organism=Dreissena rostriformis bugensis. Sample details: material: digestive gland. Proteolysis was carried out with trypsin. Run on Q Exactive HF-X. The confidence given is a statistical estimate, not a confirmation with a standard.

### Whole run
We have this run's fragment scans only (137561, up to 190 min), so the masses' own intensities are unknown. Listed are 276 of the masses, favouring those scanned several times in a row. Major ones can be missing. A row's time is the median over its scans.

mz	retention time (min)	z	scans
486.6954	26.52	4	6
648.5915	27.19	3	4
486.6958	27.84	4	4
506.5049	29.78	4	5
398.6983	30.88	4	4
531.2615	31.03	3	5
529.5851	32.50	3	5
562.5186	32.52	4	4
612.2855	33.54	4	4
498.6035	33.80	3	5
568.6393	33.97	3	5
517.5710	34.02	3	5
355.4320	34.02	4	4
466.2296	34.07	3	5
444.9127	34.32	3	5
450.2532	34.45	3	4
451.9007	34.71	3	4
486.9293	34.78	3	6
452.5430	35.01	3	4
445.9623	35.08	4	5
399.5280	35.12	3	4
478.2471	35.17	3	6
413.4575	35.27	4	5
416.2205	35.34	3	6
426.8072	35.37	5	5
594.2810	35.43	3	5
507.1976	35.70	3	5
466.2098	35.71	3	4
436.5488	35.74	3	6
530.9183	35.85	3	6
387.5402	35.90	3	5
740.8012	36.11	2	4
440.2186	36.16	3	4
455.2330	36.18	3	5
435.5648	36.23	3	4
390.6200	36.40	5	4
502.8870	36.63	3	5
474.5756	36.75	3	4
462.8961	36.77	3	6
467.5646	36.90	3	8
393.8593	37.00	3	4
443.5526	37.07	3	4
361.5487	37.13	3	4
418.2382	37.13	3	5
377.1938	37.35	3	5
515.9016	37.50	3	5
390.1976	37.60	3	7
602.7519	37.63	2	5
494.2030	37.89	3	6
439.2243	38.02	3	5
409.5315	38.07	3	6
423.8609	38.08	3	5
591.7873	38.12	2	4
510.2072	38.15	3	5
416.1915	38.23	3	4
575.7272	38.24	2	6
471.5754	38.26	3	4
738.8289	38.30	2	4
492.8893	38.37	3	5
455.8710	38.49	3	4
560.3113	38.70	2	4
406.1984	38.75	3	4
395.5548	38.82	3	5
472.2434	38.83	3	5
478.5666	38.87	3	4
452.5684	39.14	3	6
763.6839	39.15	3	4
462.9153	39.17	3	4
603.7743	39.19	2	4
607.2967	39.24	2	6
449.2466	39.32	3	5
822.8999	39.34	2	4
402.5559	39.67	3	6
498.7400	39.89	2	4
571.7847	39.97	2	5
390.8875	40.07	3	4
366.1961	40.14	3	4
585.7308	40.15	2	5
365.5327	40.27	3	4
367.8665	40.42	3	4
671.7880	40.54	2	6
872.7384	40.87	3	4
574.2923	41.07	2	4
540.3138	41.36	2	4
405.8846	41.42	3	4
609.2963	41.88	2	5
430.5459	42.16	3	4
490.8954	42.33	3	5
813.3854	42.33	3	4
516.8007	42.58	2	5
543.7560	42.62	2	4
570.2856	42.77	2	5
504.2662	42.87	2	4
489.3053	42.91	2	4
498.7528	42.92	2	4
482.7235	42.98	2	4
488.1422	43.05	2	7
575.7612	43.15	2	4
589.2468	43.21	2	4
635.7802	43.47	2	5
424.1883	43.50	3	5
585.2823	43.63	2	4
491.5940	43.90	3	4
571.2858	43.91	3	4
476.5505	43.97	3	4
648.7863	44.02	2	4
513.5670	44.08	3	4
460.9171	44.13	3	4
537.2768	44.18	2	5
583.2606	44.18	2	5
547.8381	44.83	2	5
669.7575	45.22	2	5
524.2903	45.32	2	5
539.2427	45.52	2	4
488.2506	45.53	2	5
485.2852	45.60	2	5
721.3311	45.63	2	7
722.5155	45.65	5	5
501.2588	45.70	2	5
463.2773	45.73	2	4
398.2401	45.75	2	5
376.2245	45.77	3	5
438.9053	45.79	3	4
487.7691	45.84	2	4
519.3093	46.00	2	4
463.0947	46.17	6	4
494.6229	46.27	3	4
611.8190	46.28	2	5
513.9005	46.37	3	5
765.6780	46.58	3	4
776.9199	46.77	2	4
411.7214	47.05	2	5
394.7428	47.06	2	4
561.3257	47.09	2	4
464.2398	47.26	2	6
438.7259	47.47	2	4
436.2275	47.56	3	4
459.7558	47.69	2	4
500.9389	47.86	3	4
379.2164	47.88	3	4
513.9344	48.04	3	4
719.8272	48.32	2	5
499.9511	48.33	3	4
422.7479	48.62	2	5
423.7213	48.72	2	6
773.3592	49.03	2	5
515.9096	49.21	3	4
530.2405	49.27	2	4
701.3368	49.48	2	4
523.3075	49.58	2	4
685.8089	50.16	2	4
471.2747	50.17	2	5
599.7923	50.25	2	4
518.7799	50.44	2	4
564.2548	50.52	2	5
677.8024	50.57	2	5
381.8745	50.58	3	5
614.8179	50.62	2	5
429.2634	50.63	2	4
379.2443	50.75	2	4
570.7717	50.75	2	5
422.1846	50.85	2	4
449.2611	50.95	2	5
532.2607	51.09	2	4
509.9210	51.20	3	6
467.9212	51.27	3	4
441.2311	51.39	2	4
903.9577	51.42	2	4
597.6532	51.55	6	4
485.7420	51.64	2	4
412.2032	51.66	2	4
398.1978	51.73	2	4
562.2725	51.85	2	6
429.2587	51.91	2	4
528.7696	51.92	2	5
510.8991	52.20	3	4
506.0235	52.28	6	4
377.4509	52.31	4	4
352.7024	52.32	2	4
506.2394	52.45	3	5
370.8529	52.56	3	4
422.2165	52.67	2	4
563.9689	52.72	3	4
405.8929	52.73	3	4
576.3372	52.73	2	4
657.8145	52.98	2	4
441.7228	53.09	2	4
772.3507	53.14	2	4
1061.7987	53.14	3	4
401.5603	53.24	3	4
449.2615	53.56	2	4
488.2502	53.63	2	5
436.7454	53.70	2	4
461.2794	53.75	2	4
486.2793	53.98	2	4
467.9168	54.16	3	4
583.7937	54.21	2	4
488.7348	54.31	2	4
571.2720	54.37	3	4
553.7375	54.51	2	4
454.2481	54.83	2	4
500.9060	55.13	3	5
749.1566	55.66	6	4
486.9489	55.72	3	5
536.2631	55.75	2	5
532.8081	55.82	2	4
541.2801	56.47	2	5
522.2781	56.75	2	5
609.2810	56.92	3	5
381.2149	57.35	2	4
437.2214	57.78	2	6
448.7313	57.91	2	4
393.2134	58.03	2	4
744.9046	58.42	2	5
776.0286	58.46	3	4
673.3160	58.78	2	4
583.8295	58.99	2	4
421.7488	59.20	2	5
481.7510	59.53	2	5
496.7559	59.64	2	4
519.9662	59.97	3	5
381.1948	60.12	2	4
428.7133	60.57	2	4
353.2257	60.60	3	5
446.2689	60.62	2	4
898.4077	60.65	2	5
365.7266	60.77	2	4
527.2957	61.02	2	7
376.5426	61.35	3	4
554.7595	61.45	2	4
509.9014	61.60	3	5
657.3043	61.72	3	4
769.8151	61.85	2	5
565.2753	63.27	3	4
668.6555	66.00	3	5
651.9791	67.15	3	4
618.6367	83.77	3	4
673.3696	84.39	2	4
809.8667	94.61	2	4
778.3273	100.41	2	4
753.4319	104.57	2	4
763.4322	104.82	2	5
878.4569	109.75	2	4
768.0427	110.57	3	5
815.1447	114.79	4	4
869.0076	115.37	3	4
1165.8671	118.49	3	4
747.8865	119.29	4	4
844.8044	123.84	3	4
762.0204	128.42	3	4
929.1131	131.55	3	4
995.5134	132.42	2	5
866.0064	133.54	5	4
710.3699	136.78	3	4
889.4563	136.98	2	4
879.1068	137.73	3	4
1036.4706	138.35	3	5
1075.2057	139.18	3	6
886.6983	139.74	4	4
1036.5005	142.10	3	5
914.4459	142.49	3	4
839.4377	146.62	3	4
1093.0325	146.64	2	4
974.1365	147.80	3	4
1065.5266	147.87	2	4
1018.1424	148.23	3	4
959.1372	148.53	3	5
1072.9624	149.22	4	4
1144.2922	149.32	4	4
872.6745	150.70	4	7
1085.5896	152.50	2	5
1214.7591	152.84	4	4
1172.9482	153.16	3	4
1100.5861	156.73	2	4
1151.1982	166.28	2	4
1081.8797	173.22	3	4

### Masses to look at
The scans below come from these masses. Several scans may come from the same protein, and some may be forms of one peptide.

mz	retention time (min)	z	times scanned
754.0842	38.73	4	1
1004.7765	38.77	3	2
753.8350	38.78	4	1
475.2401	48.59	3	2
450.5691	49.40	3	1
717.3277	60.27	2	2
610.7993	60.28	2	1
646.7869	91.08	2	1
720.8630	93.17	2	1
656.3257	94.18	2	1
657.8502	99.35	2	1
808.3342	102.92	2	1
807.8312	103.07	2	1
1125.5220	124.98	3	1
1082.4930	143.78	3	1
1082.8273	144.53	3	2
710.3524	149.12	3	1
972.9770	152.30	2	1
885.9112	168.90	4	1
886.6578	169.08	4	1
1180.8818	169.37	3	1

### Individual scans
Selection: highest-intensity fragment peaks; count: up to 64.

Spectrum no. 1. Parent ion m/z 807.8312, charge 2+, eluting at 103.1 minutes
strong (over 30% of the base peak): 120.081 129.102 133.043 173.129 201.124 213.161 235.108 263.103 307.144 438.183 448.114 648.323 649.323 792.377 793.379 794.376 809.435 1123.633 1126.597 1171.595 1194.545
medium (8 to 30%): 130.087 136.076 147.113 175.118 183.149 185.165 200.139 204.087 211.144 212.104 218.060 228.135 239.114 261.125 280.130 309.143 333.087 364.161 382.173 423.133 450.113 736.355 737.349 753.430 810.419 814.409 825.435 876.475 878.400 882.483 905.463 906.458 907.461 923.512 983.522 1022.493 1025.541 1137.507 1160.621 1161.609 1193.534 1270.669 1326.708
Marked peaks:
120.08	F immonium
129.10	y1-H2O+
130.09	y1-NH3+
133.04	C(cam) immonium
147.11	y1+
235.11	a2+
263.10	b2+
307.14	y2+
333.09	internal C[Carbamidomethyl]GD
423.13	b3+
438.18	y3+
448.11	internal C[Carbamidomethyl]GDD
648.32	y5+
792.38	y7+
905.46	y8+
Call: DFC[Carbamidomethyl]GDDIGSPLMC[Carbamidomethyl]K (very strong, 99%)

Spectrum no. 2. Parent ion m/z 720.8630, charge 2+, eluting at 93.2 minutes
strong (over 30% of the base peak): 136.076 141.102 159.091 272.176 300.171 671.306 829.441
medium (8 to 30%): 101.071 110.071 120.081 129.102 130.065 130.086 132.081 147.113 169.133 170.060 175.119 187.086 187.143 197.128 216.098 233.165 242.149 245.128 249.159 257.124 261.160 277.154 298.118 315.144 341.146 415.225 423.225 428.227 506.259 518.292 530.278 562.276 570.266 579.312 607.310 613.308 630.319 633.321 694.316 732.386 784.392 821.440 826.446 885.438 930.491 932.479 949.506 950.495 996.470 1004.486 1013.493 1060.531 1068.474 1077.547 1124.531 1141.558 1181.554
Marked peaks:
101.07	Q immonium
120.08	F immonium
129.10	y1-H2O+
130.09	y1-NH3+
147.11	y1+
159.09	W immonium
272.18	a2+
300.17	b2+
423.23	y3+
428.23	b3+
506.26	y4-CH4SO+
562.28	y9-H2O++
570.27	y4+
607.31	y5-CH4SO+
671.31	y5+
784.39	y6+
821.44	y7-CH4SO+
885.44	y7+
996.47	y8-NH3+
1013.49	y8+
1124.53	y9-NH3+
1141.56	y9+
Call: IWQQTITM[Oxidation]FEK (very strong, 99%)

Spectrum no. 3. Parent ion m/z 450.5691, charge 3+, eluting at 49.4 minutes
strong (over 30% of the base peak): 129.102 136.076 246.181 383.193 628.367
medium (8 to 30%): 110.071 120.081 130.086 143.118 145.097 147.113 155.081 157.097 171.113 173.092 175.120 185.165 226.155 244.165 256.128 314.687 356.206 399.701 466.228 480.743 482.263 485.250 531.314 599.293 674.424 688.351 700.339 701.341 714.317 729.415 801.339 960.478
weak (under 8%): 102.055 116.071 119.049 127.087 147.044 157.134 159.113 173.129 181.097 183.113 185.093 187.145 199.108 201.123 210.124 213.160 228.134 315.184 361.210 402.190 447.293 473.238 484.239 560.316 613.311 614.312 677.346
Marked peaks:
129.10	y1-H2O+
130.09	y1-NH3+
136.08	Y immonium
147.11	y1+
447.29	y4+
480.74	y8++
677.35	y6+
960.48	y8+
Call: YPKPWDDATKK as its M+1 isotope (moderate, 80%)

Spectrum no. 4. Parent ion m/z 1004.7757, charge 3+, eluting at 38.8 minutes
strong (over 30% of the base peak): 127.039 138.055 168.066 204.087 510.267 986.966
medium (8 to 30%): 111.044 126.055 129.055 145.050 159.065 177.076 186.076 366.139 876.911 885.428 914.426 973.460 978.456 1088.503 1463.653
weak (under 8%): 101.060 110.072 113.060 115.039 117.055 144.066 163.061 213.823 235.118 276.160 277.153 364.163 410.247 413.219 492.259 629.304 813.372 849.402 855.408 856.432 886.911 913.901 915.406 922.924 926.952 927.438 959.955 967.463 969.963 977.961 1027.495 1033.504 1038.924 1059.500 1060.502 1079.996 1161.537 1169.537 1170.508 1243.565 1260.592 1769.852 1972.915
Marked peaks:
110.07	H immonium
138.06	HexNAc fragment oxonium
144.07	HexNAc fragment oxonium
168.07	HexNAc-2H2O oxonium
186.08	HexNAc-H2O oxonium
204.09	HexNAc oxonium
235.12	internal PH
276.16	y2+
277.15	b2+
364.16	internal PHE
366.14	HexHexNAc oxonium
413.22	y3+
492.26	y4-H2O+
510.27	y4+
629.30	b6+
856.43	b8+
885.43	Y0++
914.43	y8+
986.97	Y1++
1027.50	y9+
1088.50	Y2++
1161.54	Y2+Fuc++
1169.54	Y3++
1243.57	b12-NH3+
1260.59	b12+
1769.85	Y0+
1972.92	Y1+
Call: LYAGSHNISTTDPHEK carrying about 1241 Da of N-glycan of unsettled composition, taking the precursor as the M+1 isotope peak (strong, 90%)

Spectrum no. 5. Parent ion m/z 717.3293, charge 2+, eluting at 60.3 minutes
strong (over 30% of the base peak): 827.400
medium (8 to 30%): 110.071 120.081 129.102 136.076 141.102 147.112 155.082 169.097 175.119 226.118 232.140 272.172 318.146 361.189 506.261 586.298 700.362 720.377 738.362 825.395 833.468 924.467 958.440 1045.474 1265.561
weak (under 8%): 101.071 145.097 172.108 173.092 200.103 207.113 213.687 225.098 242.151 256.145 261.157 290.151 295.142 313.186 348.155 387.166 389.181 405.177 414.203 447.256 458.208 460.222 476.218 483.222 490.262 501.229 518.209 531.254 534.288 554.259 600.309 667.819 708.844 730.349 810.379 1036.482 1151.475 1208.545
Marked peaks:
101.07	Q immonium
136.08	Y immonium
141.10	a2+
155.08	internal PG
169.10	b2+
175.12	y1+
226.12	b3+
232.14	y2+
318.15	internal PGY
361.19	y3+
389.18	b4+
405.18	internal PGYS
414.20	y8++
458.21	b5-H2O+
476.22	b5+
586.30	y5+
730.35	y7+
810.38	y8-NH3+
827.40	y8+
958.44	y9+
1045.47	y10+
1208.55	y11+
1265.56	y12+
Call: APGYSMPGSPQEGR (very strong, 99%)

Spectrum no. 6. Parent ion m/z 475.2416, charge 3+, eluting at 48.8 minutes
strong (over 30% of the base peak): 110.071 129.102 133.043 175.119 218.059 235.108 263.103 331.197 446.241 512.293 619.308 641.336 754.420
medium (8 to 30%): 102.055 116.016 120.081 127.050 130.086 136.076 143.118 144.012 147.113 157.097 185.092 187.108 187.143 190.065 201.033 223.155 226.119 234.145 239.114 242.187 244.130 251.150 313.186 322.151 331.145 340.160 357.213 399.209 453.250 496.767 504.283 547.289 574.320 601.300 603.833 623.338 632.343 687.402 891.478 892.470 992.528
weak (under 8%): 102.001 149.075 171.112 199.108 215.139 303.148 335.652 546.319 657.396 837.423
Marked peaks:
102.06	E immonium
110.07	H immonium
133.04	a1+
143.12	internal GI-CO
171.11	internal GI
175.12	y1+
187.14	internal IT-CO
190.07	a2+
215.14	internal IT
218.06	b2+
223.16	internal HI-CO
239.11	internal TH
251.15	internal HI
303.15	a3+
322.15	internal TTH-H2O
331.15	b3+
335.65	b6++
340.16	internal TTH
399.21	y3+
446.24	y7++
496.77	y8++
512.29	y4+
547.29	y9++
603.83	y10++
632.34	y11++
641.34	y5+
754.42	y6+
891.48	y7+
992.53	y8+
Call: C[Carbamidomethyl]GITTHIEISHR (very strong, 99%)

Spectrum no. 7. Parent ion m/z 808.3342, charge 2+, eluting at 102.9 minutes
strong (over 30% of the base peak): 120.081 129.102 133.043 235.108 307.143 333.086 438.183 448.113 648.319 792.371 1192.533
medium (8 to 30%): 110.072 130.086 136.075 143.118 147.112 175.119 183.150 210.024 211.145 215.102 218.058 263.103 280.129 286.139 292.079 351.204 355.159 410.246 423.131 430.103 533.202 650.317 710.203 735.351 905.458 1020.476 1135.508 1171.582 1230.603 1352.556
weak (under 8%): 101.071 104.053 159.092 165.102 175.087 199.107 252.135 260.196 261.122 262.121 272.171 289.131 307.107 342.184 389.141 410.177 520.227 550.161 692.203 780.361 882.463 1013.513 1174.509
Marked peaks:
104.05	M immonium
120.08	F immonium
129.10	y1-H2O+
130.09	y1-NH3+
133.04	C(cam) immonium
147.11	y1+
183.15	internal PL-CO
211.15	internal PL
218.06	internal C[Carbamidomethyl]G
235.11	a2+
263.10	b2+
286.14	internal DIG
289.13	y2-H2O+
292.08	internal MC[Carbamidomethyl]
307.14	y2+
333.09	internal C[Carbamidomethyl]GD
342.18	internal PLM
423.13	b3+
438.18	y3+
448.11	internal C[Carbamidomethyl]GDD
648.32	y5+
692.20	b6-H2O+
710.20	b6+
735.35	y6+
792.37	y7+
905.46	y8+
1020.48	y9+
1135.51	y10+
1174.51	y11-H2O+
1192.53	y11+
1352.56	y12+
Call: DFC[Carbamidomethyl]GDDIGSPLMC[Carbamidomethyl]K as its M+1 isotope (very strong, 99%)

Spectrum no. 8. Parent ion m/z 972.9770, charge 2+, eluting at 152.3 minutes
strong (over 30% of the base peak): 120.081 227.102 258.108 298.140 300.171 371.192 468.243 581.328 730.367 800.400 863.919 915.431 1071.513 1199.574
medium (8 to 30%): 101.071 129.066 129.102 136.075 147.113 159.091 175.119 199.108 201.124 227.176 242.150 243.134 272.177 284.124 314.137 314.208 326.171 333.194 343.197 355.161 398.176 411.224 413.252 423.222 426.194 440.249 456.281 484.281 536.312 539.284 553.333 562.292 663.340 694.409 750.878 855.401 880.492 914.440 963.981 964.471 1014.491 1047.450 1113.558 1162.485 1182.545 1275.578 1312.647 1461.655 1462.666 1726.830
Marked peaks:
101.07	a2+
129.07	b2+
129.10	y1-H2O+
147.11	y1+
159.09	W immonium
258.11	b3+
314.21	internal LIS
333.19	y2+
343.20	a4+
371.19	b4+
456.28	a5+
484.28	b5+
730.37	y5+
880.49	b9-H2O+
963.98	precursor-H2O++
964.47	precursor-NH3++
1047.45	y8+
1162.49	y9+
1275.58	y10+
1312.65	b13+
1461.66	y12+
1462.67	y12+ iso1
Call: AGELISVLDDSDPNWWK (strong, 90%)

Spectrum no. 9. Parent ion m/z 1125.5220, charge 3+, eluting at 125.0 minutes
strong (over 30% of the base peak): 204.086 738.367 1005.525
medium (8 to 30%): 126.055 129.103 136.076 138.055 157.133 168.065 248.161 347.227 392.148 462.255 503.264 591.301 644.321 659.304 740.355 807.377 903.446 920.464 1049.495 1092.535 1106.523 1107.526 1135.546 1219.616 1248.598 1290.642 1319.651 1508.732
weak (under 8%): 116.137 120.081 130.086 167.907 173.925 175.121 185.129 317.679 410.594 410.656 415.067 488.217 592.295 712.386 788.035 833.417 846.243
Marked peaks:
120.08	F immonium
129.10	y1-H2O+
130.09	y1-NH3+
136.08	Y immonium
157.13	internal IA-CO
185.13	internal IA
248.16	y2+
347.23	y3+
392.15	internal FED
462.26	y4+
503.26	y9++
591.30	y5+
644.32	b6+
659.30	internal PGIFED
738.37	y6+
807.38	b7+
903.45	b8-NH3+
920.46	b8+
1005.53	y9+
1049.50	b9+
1106.52	b10+
1107.53	b10+ iso1
1219.62	b11+
1248.60	y11+
1290.64	b12+
1319.65	y12+
Call: KSNGAWYIEGIASSGGDC[Carbamidomethyl]AQANEPGIFEDVTK as its M+3 isotope (strong, 85%)

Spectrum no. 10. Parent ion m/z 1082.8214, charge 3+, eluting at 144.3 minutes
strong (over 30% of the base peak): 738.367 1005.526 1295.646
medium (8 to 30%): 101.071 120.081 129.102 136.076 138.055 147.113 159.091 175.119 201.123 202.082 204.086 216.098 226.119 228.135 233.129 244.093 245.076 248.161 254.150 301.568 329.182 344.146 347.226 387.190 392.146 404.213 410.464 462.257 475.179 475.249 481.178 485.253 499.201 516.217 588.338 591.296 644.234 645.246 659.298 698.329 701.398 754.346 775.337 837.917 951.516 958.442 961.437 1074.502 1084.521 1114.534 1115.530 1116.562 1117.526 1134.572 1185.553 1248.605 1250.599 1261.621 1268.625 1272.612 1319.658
Marked peaks:
101.07	Q immonium
120.08	F immonium
129.10	y1-H2O+
136.08	Y immonium
147.11	y1+
159.09	W immonium
202.08	b2+
248.16	y2+
329.18	internal GIAS
344.15	internal EDV
347.23	y3+
392.15	internal FED
462.26	y4+
499.20	b5-NH3+
516.22	b5+
591.30	y5+
738.37	y6+
775.34	b7-NH3+
1005.53	y9+
1074.50	b10-NH3+
1116.56	y10-H2O+
1117.53	y10-NH3+
1134.57	y10+
1248.61	y11+
1319.66	y12+
Call: SNGAWYIEGIASSGGDC[Carbamidomethyl]AQANEPGIFEDVTK as its M+3 isotope (moderate, 65%) or SN[Deamidated]GAWYIEGIASSGGDC[Carbamidomethyl]AQANEPGIFEDVTK as its M+2 isotope (very weak, 15%) or SNGAWYIEGIASSGGDC[Carbamidomethyl]AQ[Deamidated]ANEPGIFEDVTK as its M+2 isotope (very weak, 10%)
The extra dalton could be deamidation or an isotope peak.

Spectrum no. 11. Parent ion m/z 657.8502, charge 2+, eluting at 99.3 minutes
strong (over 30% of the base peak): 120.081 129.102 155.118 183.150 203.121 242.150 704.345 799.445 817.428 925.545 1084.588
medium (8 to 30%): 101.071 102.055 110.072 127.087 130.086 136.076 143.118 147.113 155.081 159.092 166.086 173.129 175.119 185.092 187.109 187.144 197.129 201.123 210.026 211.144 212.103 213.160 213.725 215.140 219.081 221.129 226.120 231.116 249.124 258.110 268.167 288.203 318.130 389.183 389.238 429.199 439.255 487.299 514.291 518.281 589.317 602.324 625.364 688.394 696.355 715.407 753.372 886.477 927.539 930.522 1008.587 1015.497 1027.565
Marked peaks:
102.06	E immonium
129.10	y1-H2O+
130.09	y1-NH3+
147.11	y1+
203.12	a2+
231.12	b2+
268.17	internal GPL
389.24	y3+
429.20	internal IDAE
439.26	internal PLID
514.29	y9++
518.28	y4+
589.32	y5+
704.35	y6+
817.43	y7+
930.52	y8+
1027.57	y9+
1084.59	y10+
Call: VMGPLIDAELEK (very strong, 99%)

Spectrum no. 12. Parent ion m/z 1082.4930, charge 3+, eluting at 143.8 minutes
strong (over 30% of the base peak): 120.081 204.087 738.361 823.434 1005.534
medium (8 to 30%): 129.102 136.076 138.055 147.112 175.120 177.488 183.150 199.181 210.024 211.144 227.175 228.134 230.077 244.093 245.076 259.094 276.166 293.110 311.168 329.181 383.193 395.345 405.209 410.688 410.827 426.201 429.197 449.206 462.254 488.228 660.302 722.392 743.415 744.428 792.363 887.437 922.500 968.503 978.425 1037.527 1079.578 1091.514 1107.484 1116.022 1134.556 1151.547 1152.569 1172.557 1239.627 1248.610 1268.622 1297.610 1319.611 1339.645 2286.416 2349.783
Marked peaks:
120.08	F immonium
129.10	y1-H2O+
136.08	Y immonium
147.11	y1+
230.08	internal GGD
329.18	internal GIAS
462.25	y4+
738.36	y6+
792.36	b7+
978.43	b9+
1005.53	y9+
1091.51	b10+
1134.56	y10+
1248.61	y11+
Call: SNGAWYIEGIASSGGDC[Carbamidomethyl]AQANEPGIFEDVTK as its M+2 isotope (strong, 90%)

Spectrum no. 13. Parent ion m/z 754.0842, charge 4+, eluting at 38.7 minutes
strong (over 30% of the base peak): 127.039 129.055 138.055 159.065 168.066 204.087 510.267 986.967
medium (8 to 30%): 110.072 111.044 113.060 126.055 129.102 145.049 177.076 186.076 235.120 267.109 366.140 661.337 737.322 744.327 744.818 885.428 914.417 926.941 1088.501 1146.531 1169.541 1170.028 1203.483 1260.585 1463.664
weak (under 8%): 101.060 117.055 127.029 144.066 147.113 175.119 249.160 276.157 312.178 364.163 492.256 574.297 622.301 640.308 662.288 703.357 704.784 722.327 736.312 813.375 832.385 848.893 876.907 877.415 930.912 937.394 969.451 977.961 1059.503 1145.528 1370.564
Marked peaks:
110.07	H immonium
129.10	y1-H2O+
138.06	HexNAc fragment oxonium
144.07	HexNAc fragment oxonium
147.11	y1+
168.07	HexNAc-2H2O oxonium
186.08	HexNAc-H2O oxonium
204.09	HexNAc oxonium
235.12	internal PH
249.16	a2+
267.11	internal HE
276.16	y2+
364.16	internal PHE
366.14	HexHexNAc oxonium
492.26	y4-H2O+
510.27	y4+
885.43	Y0++
914.42	y8+
986.97	Y1++
1088.50	Y2++
1169.54	Y3++
1260.59	b12+
Call: LYAGSHNISTTDPHEK plus an N-glycan near 1241 Da; its composition is open, taking the precursor as the M+2 isotope peak (strong, 90%)

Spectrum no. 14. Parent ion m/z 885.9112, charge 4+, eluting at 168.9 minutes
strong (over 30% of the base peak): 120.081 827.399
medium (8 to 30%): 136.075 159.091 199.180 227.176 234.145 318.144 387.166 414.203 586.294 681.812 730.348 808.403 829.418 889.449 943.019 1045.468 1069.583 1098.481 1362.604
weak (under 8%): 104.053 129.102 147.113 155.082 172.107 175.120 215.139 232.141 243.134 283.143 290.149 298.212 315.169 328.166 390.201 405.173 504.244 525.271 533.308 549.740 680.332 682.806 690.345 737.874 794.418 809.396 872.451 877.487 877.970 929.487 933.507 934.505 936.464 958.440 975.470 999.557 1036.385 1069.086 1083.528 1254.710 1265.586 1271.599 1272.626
Relative to scan 5, the neutral mass is about 2106.97 Da heavier. Recurring here: that scan's y1+, y2+, y5+, y7+, y8+, y8++, y9+ and y10+.
Marked peaks:
104.05	M immonium
120.08	F immonium
136.08	Y immonium
175.12	y1+
232.14	y2+
290.15	internal AFA
315.17	internal LNS
405.17	internal DAFA
414.20	y8++
504.24	b5+
586.29	y5+
730.35	y7+
809.40	y8-H2O+
827.40	y8+
958.44	y9+
1045.47	y10+
Call: LGDAFAVGDLNSDGFDDLVIGAP[Oxidation]GYSMPGSPQEGR (weak, 50%) or LGDAFAVGDLNSDGFDDLVIGAPGYSM[Oxidation]PGSPQEGR (very weak, 10%)
Positional isomers that this scan does not fully resolve.

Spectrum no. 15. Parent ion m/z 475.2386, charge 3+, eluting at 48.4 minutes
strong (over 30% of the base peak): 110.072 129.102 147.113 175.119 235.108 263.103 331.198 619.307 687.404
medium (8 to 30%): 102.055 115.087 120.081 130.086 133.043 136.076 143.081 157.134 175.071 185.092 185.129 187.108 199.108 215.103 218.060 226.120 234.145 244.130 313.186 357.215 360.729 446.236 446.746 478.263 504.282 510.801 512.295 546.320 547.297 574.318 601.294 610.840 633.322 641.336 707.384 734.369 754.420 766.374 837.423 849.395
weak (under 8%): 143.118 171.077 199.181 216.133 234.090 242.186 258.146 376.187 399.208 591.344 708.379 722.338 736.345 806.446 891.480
Same precursor as scan 6 and at about the same time. Shared peaks include scan 6's b2+, y1+, y3+, y4+, y5+, y6+, y7+ and y9++.
Marked peaks:
102.06	E immonium
110.07	H immonium
133.04	a1+
175.12	y1+
218.06	b2+
399.21	y3+
512.30	y4+
547.30	y9++
641.34	y5+
754.42	y6+
891.48	y7+
Call: C[Carbamidomethyl]GITTHIEISHR (very strong, 99%)

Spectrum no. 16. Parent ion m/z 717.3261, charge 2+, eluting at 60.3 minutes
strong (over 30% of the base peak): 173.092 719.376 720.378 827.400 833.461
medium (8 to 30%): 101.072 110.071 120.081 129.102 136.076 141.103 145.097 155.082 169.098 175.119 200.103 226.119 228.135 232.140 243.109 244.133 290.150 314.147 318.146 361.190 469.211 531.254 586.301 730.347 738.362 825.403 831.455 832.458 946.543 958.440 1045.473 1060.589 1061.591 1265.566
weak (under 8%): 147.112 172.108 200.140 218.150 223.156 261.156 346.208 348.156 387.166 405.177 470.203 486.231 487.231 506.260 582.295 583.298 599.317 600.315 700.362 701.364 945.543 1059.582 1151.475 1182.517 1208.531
Same precursor as scan 5 and at about the same time. Shared peaks include scan 5's y2+, y5+, y7+, y8+, y9+, y10+, y11+ and y12+.
Marked peaks:
101.07	Q immonium
136.08	Y immonium
141.10	a2+
169.10	b2+
175.12	y1+
226.12	b3+
232.14	y2+
318.15	internal PGY
405.18	internal PGYS
586.30	y5+
730.35	y7+
827.40	y8+
958.44	y9+
1045.47	y10+
1208.53	y11+
1265.57	y12+
Call: APGYSMPGSPQEGR (very strong, 99%)

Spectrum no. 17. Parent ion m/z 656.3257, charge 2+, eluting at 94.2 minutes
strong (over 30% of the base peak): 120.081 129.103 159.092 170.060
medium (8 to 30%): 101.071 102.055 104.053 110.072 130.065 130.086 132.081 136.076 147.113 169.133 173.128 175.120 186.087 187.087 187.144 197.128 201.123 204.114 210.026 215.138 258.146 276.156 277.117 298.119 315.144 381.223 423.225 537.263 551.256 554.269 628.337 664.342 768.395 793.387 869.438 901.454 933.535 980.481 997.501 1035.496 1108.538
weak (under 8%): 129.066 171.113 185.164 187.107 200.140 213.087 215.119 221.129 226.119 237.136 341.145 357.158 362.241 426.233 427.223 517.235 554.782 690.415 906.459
Marked peaks:
101.07	Q immonium
102.06	E immonium
104.05	M immonium
120.08	F immonium
129.10	y1-H2O+
130.09	y1-NH3+
147.11	y1+
159.09	W immonium
258.15	y2-H2O+
276.16	y2+
298.12	b2-NH3+
315.14	b2+
423.23	y3+
554.27	y4+
768.40	y6+
869.44	y7+
980.48	y8-NH3+
997.50	y8+
1108.54	y9-NH3+
Call: WQQTITMFEK (very strong, 99%)

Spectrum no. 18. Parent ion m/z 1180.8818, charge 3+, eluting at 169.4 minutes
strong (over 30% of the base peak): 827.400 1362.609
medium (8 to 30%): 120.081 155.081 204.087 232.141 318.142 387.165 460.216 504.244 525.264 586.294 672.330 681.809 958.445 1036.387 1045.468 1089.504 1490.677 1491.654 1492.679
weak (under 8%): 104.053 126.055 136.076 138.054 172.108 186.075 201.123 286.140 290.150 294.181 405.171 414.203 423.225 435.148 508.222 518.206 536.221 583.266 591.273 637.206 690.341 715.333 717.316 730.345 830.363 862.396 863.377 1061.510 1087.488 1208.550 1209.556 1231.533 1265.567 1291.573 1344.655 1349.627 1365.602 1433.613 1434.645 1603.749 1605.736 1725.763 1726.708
Against scan 5, this peptide measures about 2106.98 Da heavier. Shared peaks include scan 5's y5+, y7+, y8+, y8++, y9+, y10+, y11+ and y12+.
Marked peaks:
104.05	M immonium
120.08	F immonium
136.08	Y immonium
232.14	y2+
286.14	b3+
290.15	internal AFA
414.20	y8++
435.15	internal DGFD
504.24	b5+
586.29	y5+
730.35	y7+
827.40	y8+
958.45	y9+
1045.47	y10+
1208.55	y11+
1209.56	y11+ iso1
1265.57	y12+
1291.57	y25++
Call: LGDAFAVGDLNSDGFDDLVIGAP[Oxidation]GYSMPGSPQEGR (strong, 90%)

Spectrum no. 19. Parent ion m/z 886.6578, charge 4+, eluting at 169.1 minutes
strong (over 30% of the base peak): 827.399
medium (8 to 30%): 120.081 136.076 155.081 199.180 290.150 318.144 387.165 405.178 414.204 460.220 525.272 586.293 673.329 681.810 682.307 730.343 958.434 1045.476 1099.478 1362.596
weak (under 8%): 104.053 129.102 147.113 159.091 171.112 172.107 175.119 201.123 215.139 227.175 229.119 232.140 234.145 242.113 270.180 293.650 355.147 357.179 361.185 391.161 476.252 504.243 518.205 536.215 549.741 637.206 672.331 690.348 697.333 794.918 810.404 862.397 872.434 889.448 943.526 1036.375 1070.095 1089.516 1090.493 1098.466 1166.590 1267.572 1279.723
Marked peaks:
104.05	M immonium
120.08	F immonium
136.08	Y immonium
155.08	internal PG
171.11	b2+
175.12	y1+
201.12	internal DL-CO
229.12	internal DL
232.14	y2+
242.11	internal GAP[Oxidation]
270.18	internal VIG
290.15	internal AFA
293.65	y5++
357.18	b4+
361.19	y3+
391.16	internal GDAF
405.18	internal DAFA
414.20	y8++
476.25	a5+
504.24	b5+
586.29	y5+
673.33	y6+
730.34	y7+
827.40	y8+
958.43	y9+
1045.48	y10+
Call: LGDAFAVGDLNSDGFDDLVIGAP[Oxidation]GYSMPGSPQEGR as its M+3 isotope (strong, 90%)

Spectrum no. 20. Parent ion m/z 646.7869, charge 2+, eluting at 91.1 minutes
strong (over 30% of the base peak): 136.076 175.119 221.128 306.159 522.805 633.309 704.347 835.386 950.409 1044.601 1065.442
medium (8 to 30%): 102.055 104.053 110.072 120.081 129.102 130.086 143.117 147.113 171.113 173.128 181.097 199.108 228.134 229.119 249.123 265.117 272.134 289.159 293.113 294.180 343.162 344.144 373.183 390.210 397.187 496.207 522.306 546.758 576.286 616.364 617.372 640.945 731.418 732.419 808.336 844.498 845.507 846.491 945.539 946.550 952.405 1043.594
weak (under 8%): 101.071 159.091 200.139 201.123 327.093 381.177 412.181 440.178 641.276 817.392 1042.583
Marked peaks:
104.05	M immonium
143.12	internal GL-CO
159.09	W immonium
171.11	internal GL
175.12	y1+
200.14	a3+
201.12	internal LD-CO
228.13	b3+
229.12	internal LD
272.13	y2-NH3+
289.16	y2+
343.16	b4+
344.14	internal LDD
373.18	y3-NH3+
390.21	y3+
440.18	b5-H2O+
576.29	y4+
633.31	y5+
704.35	y6+
835.39	y7+
950.41	y8+
1065.44	y9+
Call: GGLDDMAGWTNR (very strong, 99%)

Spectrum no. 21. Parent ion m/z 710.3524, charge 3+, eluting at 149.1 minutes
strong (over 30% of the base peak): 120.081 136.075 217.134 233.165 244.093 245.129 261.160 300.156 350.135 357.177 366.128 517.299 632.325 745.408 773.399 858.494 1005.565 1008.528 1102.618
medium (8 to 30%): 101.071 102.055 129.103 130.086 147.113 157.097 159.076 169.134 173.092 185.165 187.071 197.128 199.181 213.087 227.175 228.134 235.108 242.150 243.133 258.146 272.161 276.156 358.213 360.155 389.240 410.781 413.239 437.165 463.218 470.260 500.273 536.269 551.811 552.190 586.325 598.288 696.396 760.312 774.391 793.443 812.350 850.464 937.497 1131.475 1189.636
Marked peaks:
101.07	Q immonium
102.06	E immonium
120.08	F immonium
129.10	y1-H2O+
130.09	y1-NH3+
136.08	Y immonium
147.11	y1+
159.08	internal AD-CO
187.07	internal AD
199.18	internal LL-CO
217.13	internal PF-CO
227.18	internal LL
233.17	internal FL-CO
235.11	internal YA
242.15	internal QL
243.13	internal LE
244.09	internal DQ
245.13	internal PF
258.15	y2-H2O+
261.16	internal FL
276.16	y2+
350.14	internal YAD
357.18	internal LDQ
358.21	internal PFL
389.24	y3+
463.22	b4+
470.26	internal LLDQ
500.27	y4-NH3+
517.30	y4+
551.81	y9++
586.33	y10-H2O++
632.33	y5+
745.41	y6+
812.35	b7+
858.49	y7+
1005.57	y8+
1102.62	y9+
1189.64	y10+
Call: LYADYADQSPFLLDQLEK (very strong, 99%)

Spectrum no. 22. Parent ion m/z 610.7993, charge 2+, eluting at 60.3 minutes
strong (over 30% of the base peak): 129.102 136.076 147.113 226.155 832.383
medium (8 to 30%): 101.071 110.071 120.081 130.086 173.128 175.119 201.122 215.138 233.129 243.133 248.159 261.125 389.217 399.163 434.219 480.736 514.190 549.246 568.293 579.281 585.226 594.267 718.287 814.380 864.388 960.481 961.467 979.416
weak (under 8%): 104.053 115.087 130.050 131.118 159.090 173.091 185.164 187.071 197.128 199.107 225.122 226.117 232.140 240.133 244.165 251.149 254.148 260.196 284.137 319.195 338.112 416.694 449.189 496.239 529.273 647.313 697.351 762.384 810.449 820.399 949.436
Marked peaks:
129.10	y1-H2O+
130.09	y1-NH3+
136.08	Y immonium
147.11	y1+
159.09	W immonium
233.13	a2+
248.16	y2+
261.13	b2+
319.20	y3+
389.22	b3+
399.16	internal PWD
416.69	y7++
434.22	y4+
480.74	y8++
514.19	internal PWDD
529.27	y9++
549.25	y5+
585.23	internal PWDDA
814.38	y7-H2O+
832.38	y7+
960.48	y8+
Call: YPKPWDDATK (very strong, 99%)

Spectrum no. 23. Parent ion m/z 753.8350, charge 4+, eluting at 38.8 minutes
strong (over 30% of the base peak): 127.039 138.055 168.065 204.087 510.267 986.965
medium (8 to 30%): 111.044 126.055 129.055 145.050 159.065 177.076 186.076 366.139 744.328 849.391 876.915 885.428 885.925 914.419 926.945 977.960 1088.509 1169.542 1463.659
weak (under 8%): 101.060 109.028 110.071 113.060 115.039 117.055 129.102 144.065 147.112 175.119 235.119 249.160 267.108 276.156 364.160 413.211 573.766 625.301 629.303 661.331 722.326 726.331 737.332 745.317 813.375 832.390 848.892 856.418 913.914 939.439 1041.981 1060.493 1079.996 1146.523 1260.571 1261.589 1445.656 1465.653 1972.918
Marked peaks:
110.07	H immonium
129.10	y1-H2O+
138.06	HexNAc fragment oxonium
144.07	HexNAc fragment oxonium
147.11	y1+
168.07	HexNAc-2H2O oxonium
186.08	HexNAc-H2O oxonium
204.09	HexNAc oxonium
235.12	internal PH
249.16	a2+
267.11	internal HE
276.16	y2+
364.16	internal PHE
366.14	HexHexNAc oxonium
413.21	y3+
510.27	y4+
625.30	y5+
629.30	b6+
726.33	y6+
856.42	b8+
885.43	Y0++
885.93	Y0++ iso1
914.42	y8+
986.97	Y1++
1088.51	Y2++
1169.54	Y3++
1260.57	b12+
1261.59	y11-NH3+
1972.92	Y1+
Call: LYAGSHNISTTDPHEK plus an N-glycan near 1241 Da; its composition is open, taking the precursor as the M+1 isotope peak (strong, 90%)

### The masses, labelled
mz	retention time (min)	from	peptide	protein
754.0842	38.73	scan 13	LYAGSHNISTTDPHEK, glycosylated (about 1241 Da of glycan, composition uncertain), taking the precursor as the M+2 isotope peak	Peptidase S1 domain-containing protein (A0A9D4M4C0)
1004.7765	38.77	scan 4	LYAGSHNISTTDPHEK plus an N-glycan near 1241 Da; its composition is open, taking the precursor as the M+1 isotope peak	Peptidase S1 domain-containing protein (A0A9D4M4C0)
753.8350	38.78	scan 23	LYAGSHNISTTDPHEK carrying about 1241 Da of N-glycan of unsettled composition, taking the precursor as the M+1 isotope peak	Peptidase S1 domain-containing protein (A0A9D4M4C0)
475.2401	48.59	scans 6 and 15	C[Carbamidomethyl]GITTHIEISHR	Phosphatidylinositol-glycan-specific phospholipase D (A0A9D4E841)
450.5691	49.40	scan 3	YPKPWDDATKK as its M+1 isotope (uncertain)	Phosphatidylinositol-glycan-specific phospholipase D (A0A9D4E841), if the peptide is right
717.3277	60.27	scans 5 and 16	APGYSMPGSPQEGR	Phosphatidylinositol-glycan-specific phospholipase D (A0A9D4E841)
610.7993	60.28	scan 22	YPKPWDDATK	Phosphatidylinositol-glycan-specific phospholipase D (A0A9D4E841)
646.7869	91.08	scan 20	GGLDDMAGWTNR	Phosphatidylinositol-glycan-specific phospholipase D (A0A9D4E841)
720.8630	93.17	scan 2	IWQQTITM[Oxidation]FEK	Phosphatidylinositol-glycan-specific phospholipase D (A0A9D4E841)
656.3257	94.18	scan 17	WQQTITMFEK	Phosphatidylinositol-glycan-specific phospholipase D (A0A9D4E841)
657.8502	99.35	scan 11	VMGPLIDAELEK	SH3 domain-containing protein (A0A9D4BUW3)
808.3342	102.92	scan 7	DFC[Carbamidomethyl]GDDIGSPLMC[Carbamidomethyl]K as its M+1 isotope	Peptidase S1 domain-containing protein (A0A9D4M4C0)
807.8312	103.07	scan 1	DFC[Carbamidomethyl]GDDIGSPLMC[Carbamidomethyl]K	Peptidase S1 domain-containing protein (A0A9D4M4C0)
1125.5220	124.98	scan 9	KSNGAWYIEGIASSGGDC[Carbamidomethyl]AQANEPGIFEDVTK as its M+3 isotope	Peptidase S1 domain-containing protein (A0A9D4M4C0)
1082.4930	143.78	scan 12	SNGAWYIEGIASSGGDC[Carbamidomethyl]AQANEPGIFEDVTK as its M+2 isotope	Peptidase S1 domain-containing protein (A0A9D4M4C0)
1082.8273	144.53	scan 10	SNGAWYIEGIASSGGDC[Carbamidomethyl]AQANEPGIFEDVTK as its M+3 isotope (uncertain)	Peptidase S1 domain-containing protein (A0A9D4M4C0)
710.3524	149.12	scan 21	LYADYADQSPFLLDQLEK	Phosphatidylinositol-glycan-specific phospholipase D (A0A9D4E841)
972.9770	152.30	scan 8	AGELISVLDDSDPNWWK	SH3 domain-containing protein (A0A9D4BUW3)
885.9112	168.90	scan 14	LGDAFAVGDLNSDGFDDLVIGAP[Oxidation]GYSMPGSPQEGR (uncertain)	Phosphatidylinositol-glycan-specific phospholipase D (A0A9D4E841), if the peptide is right
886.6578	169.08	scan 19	LGDAFAVGDLNSDGFDDLVIGAP[Oxidation]GYSMPGSPQEGR as its M+3 isotope	Phosphatidylinositol-glycan-specific phospholipase D (A0A9D4E841)
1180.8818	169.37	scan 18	LGDAFAVGDLNSDGFDDLVIGAP[Oxidation]GYSMPGSPQEGR	Phosphatidylinositol-glycan-specific phospholipase D (A0A9D4E841)

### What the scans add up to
- Scans 1, 4, 7, 9, 10, 12, 13 and 23: 4 peptides of Peptidase S1 domain-containing protein (DPMN_032648, A0A9D4M4C0, Dreissena polymorpha). These scans cover residues 155-170 and 278-323 of its 341 residues.
- Scans 2, 5, 6, 15, 16, 17, 18, 19, 20, 21 and 22: 8 peptides of Phosphatidylinositol-glycan-specific phospholipase D (DPMN_177083, A0A9D4E841, Dreissena polymorpha). These scans cover residues 39-50, 120-129, 247-264, 268-290 and 409-443 of its 550 residues. Scans 3 and 14 may belong here too.
- Scans 8 and 11: 2 peptides of SH3 domain-containing protein (DPMN_069327, A0A9D4BUW3, Dreissena polymorpha). These scans cover residues 72-88 and 173-184 of its 414 residues.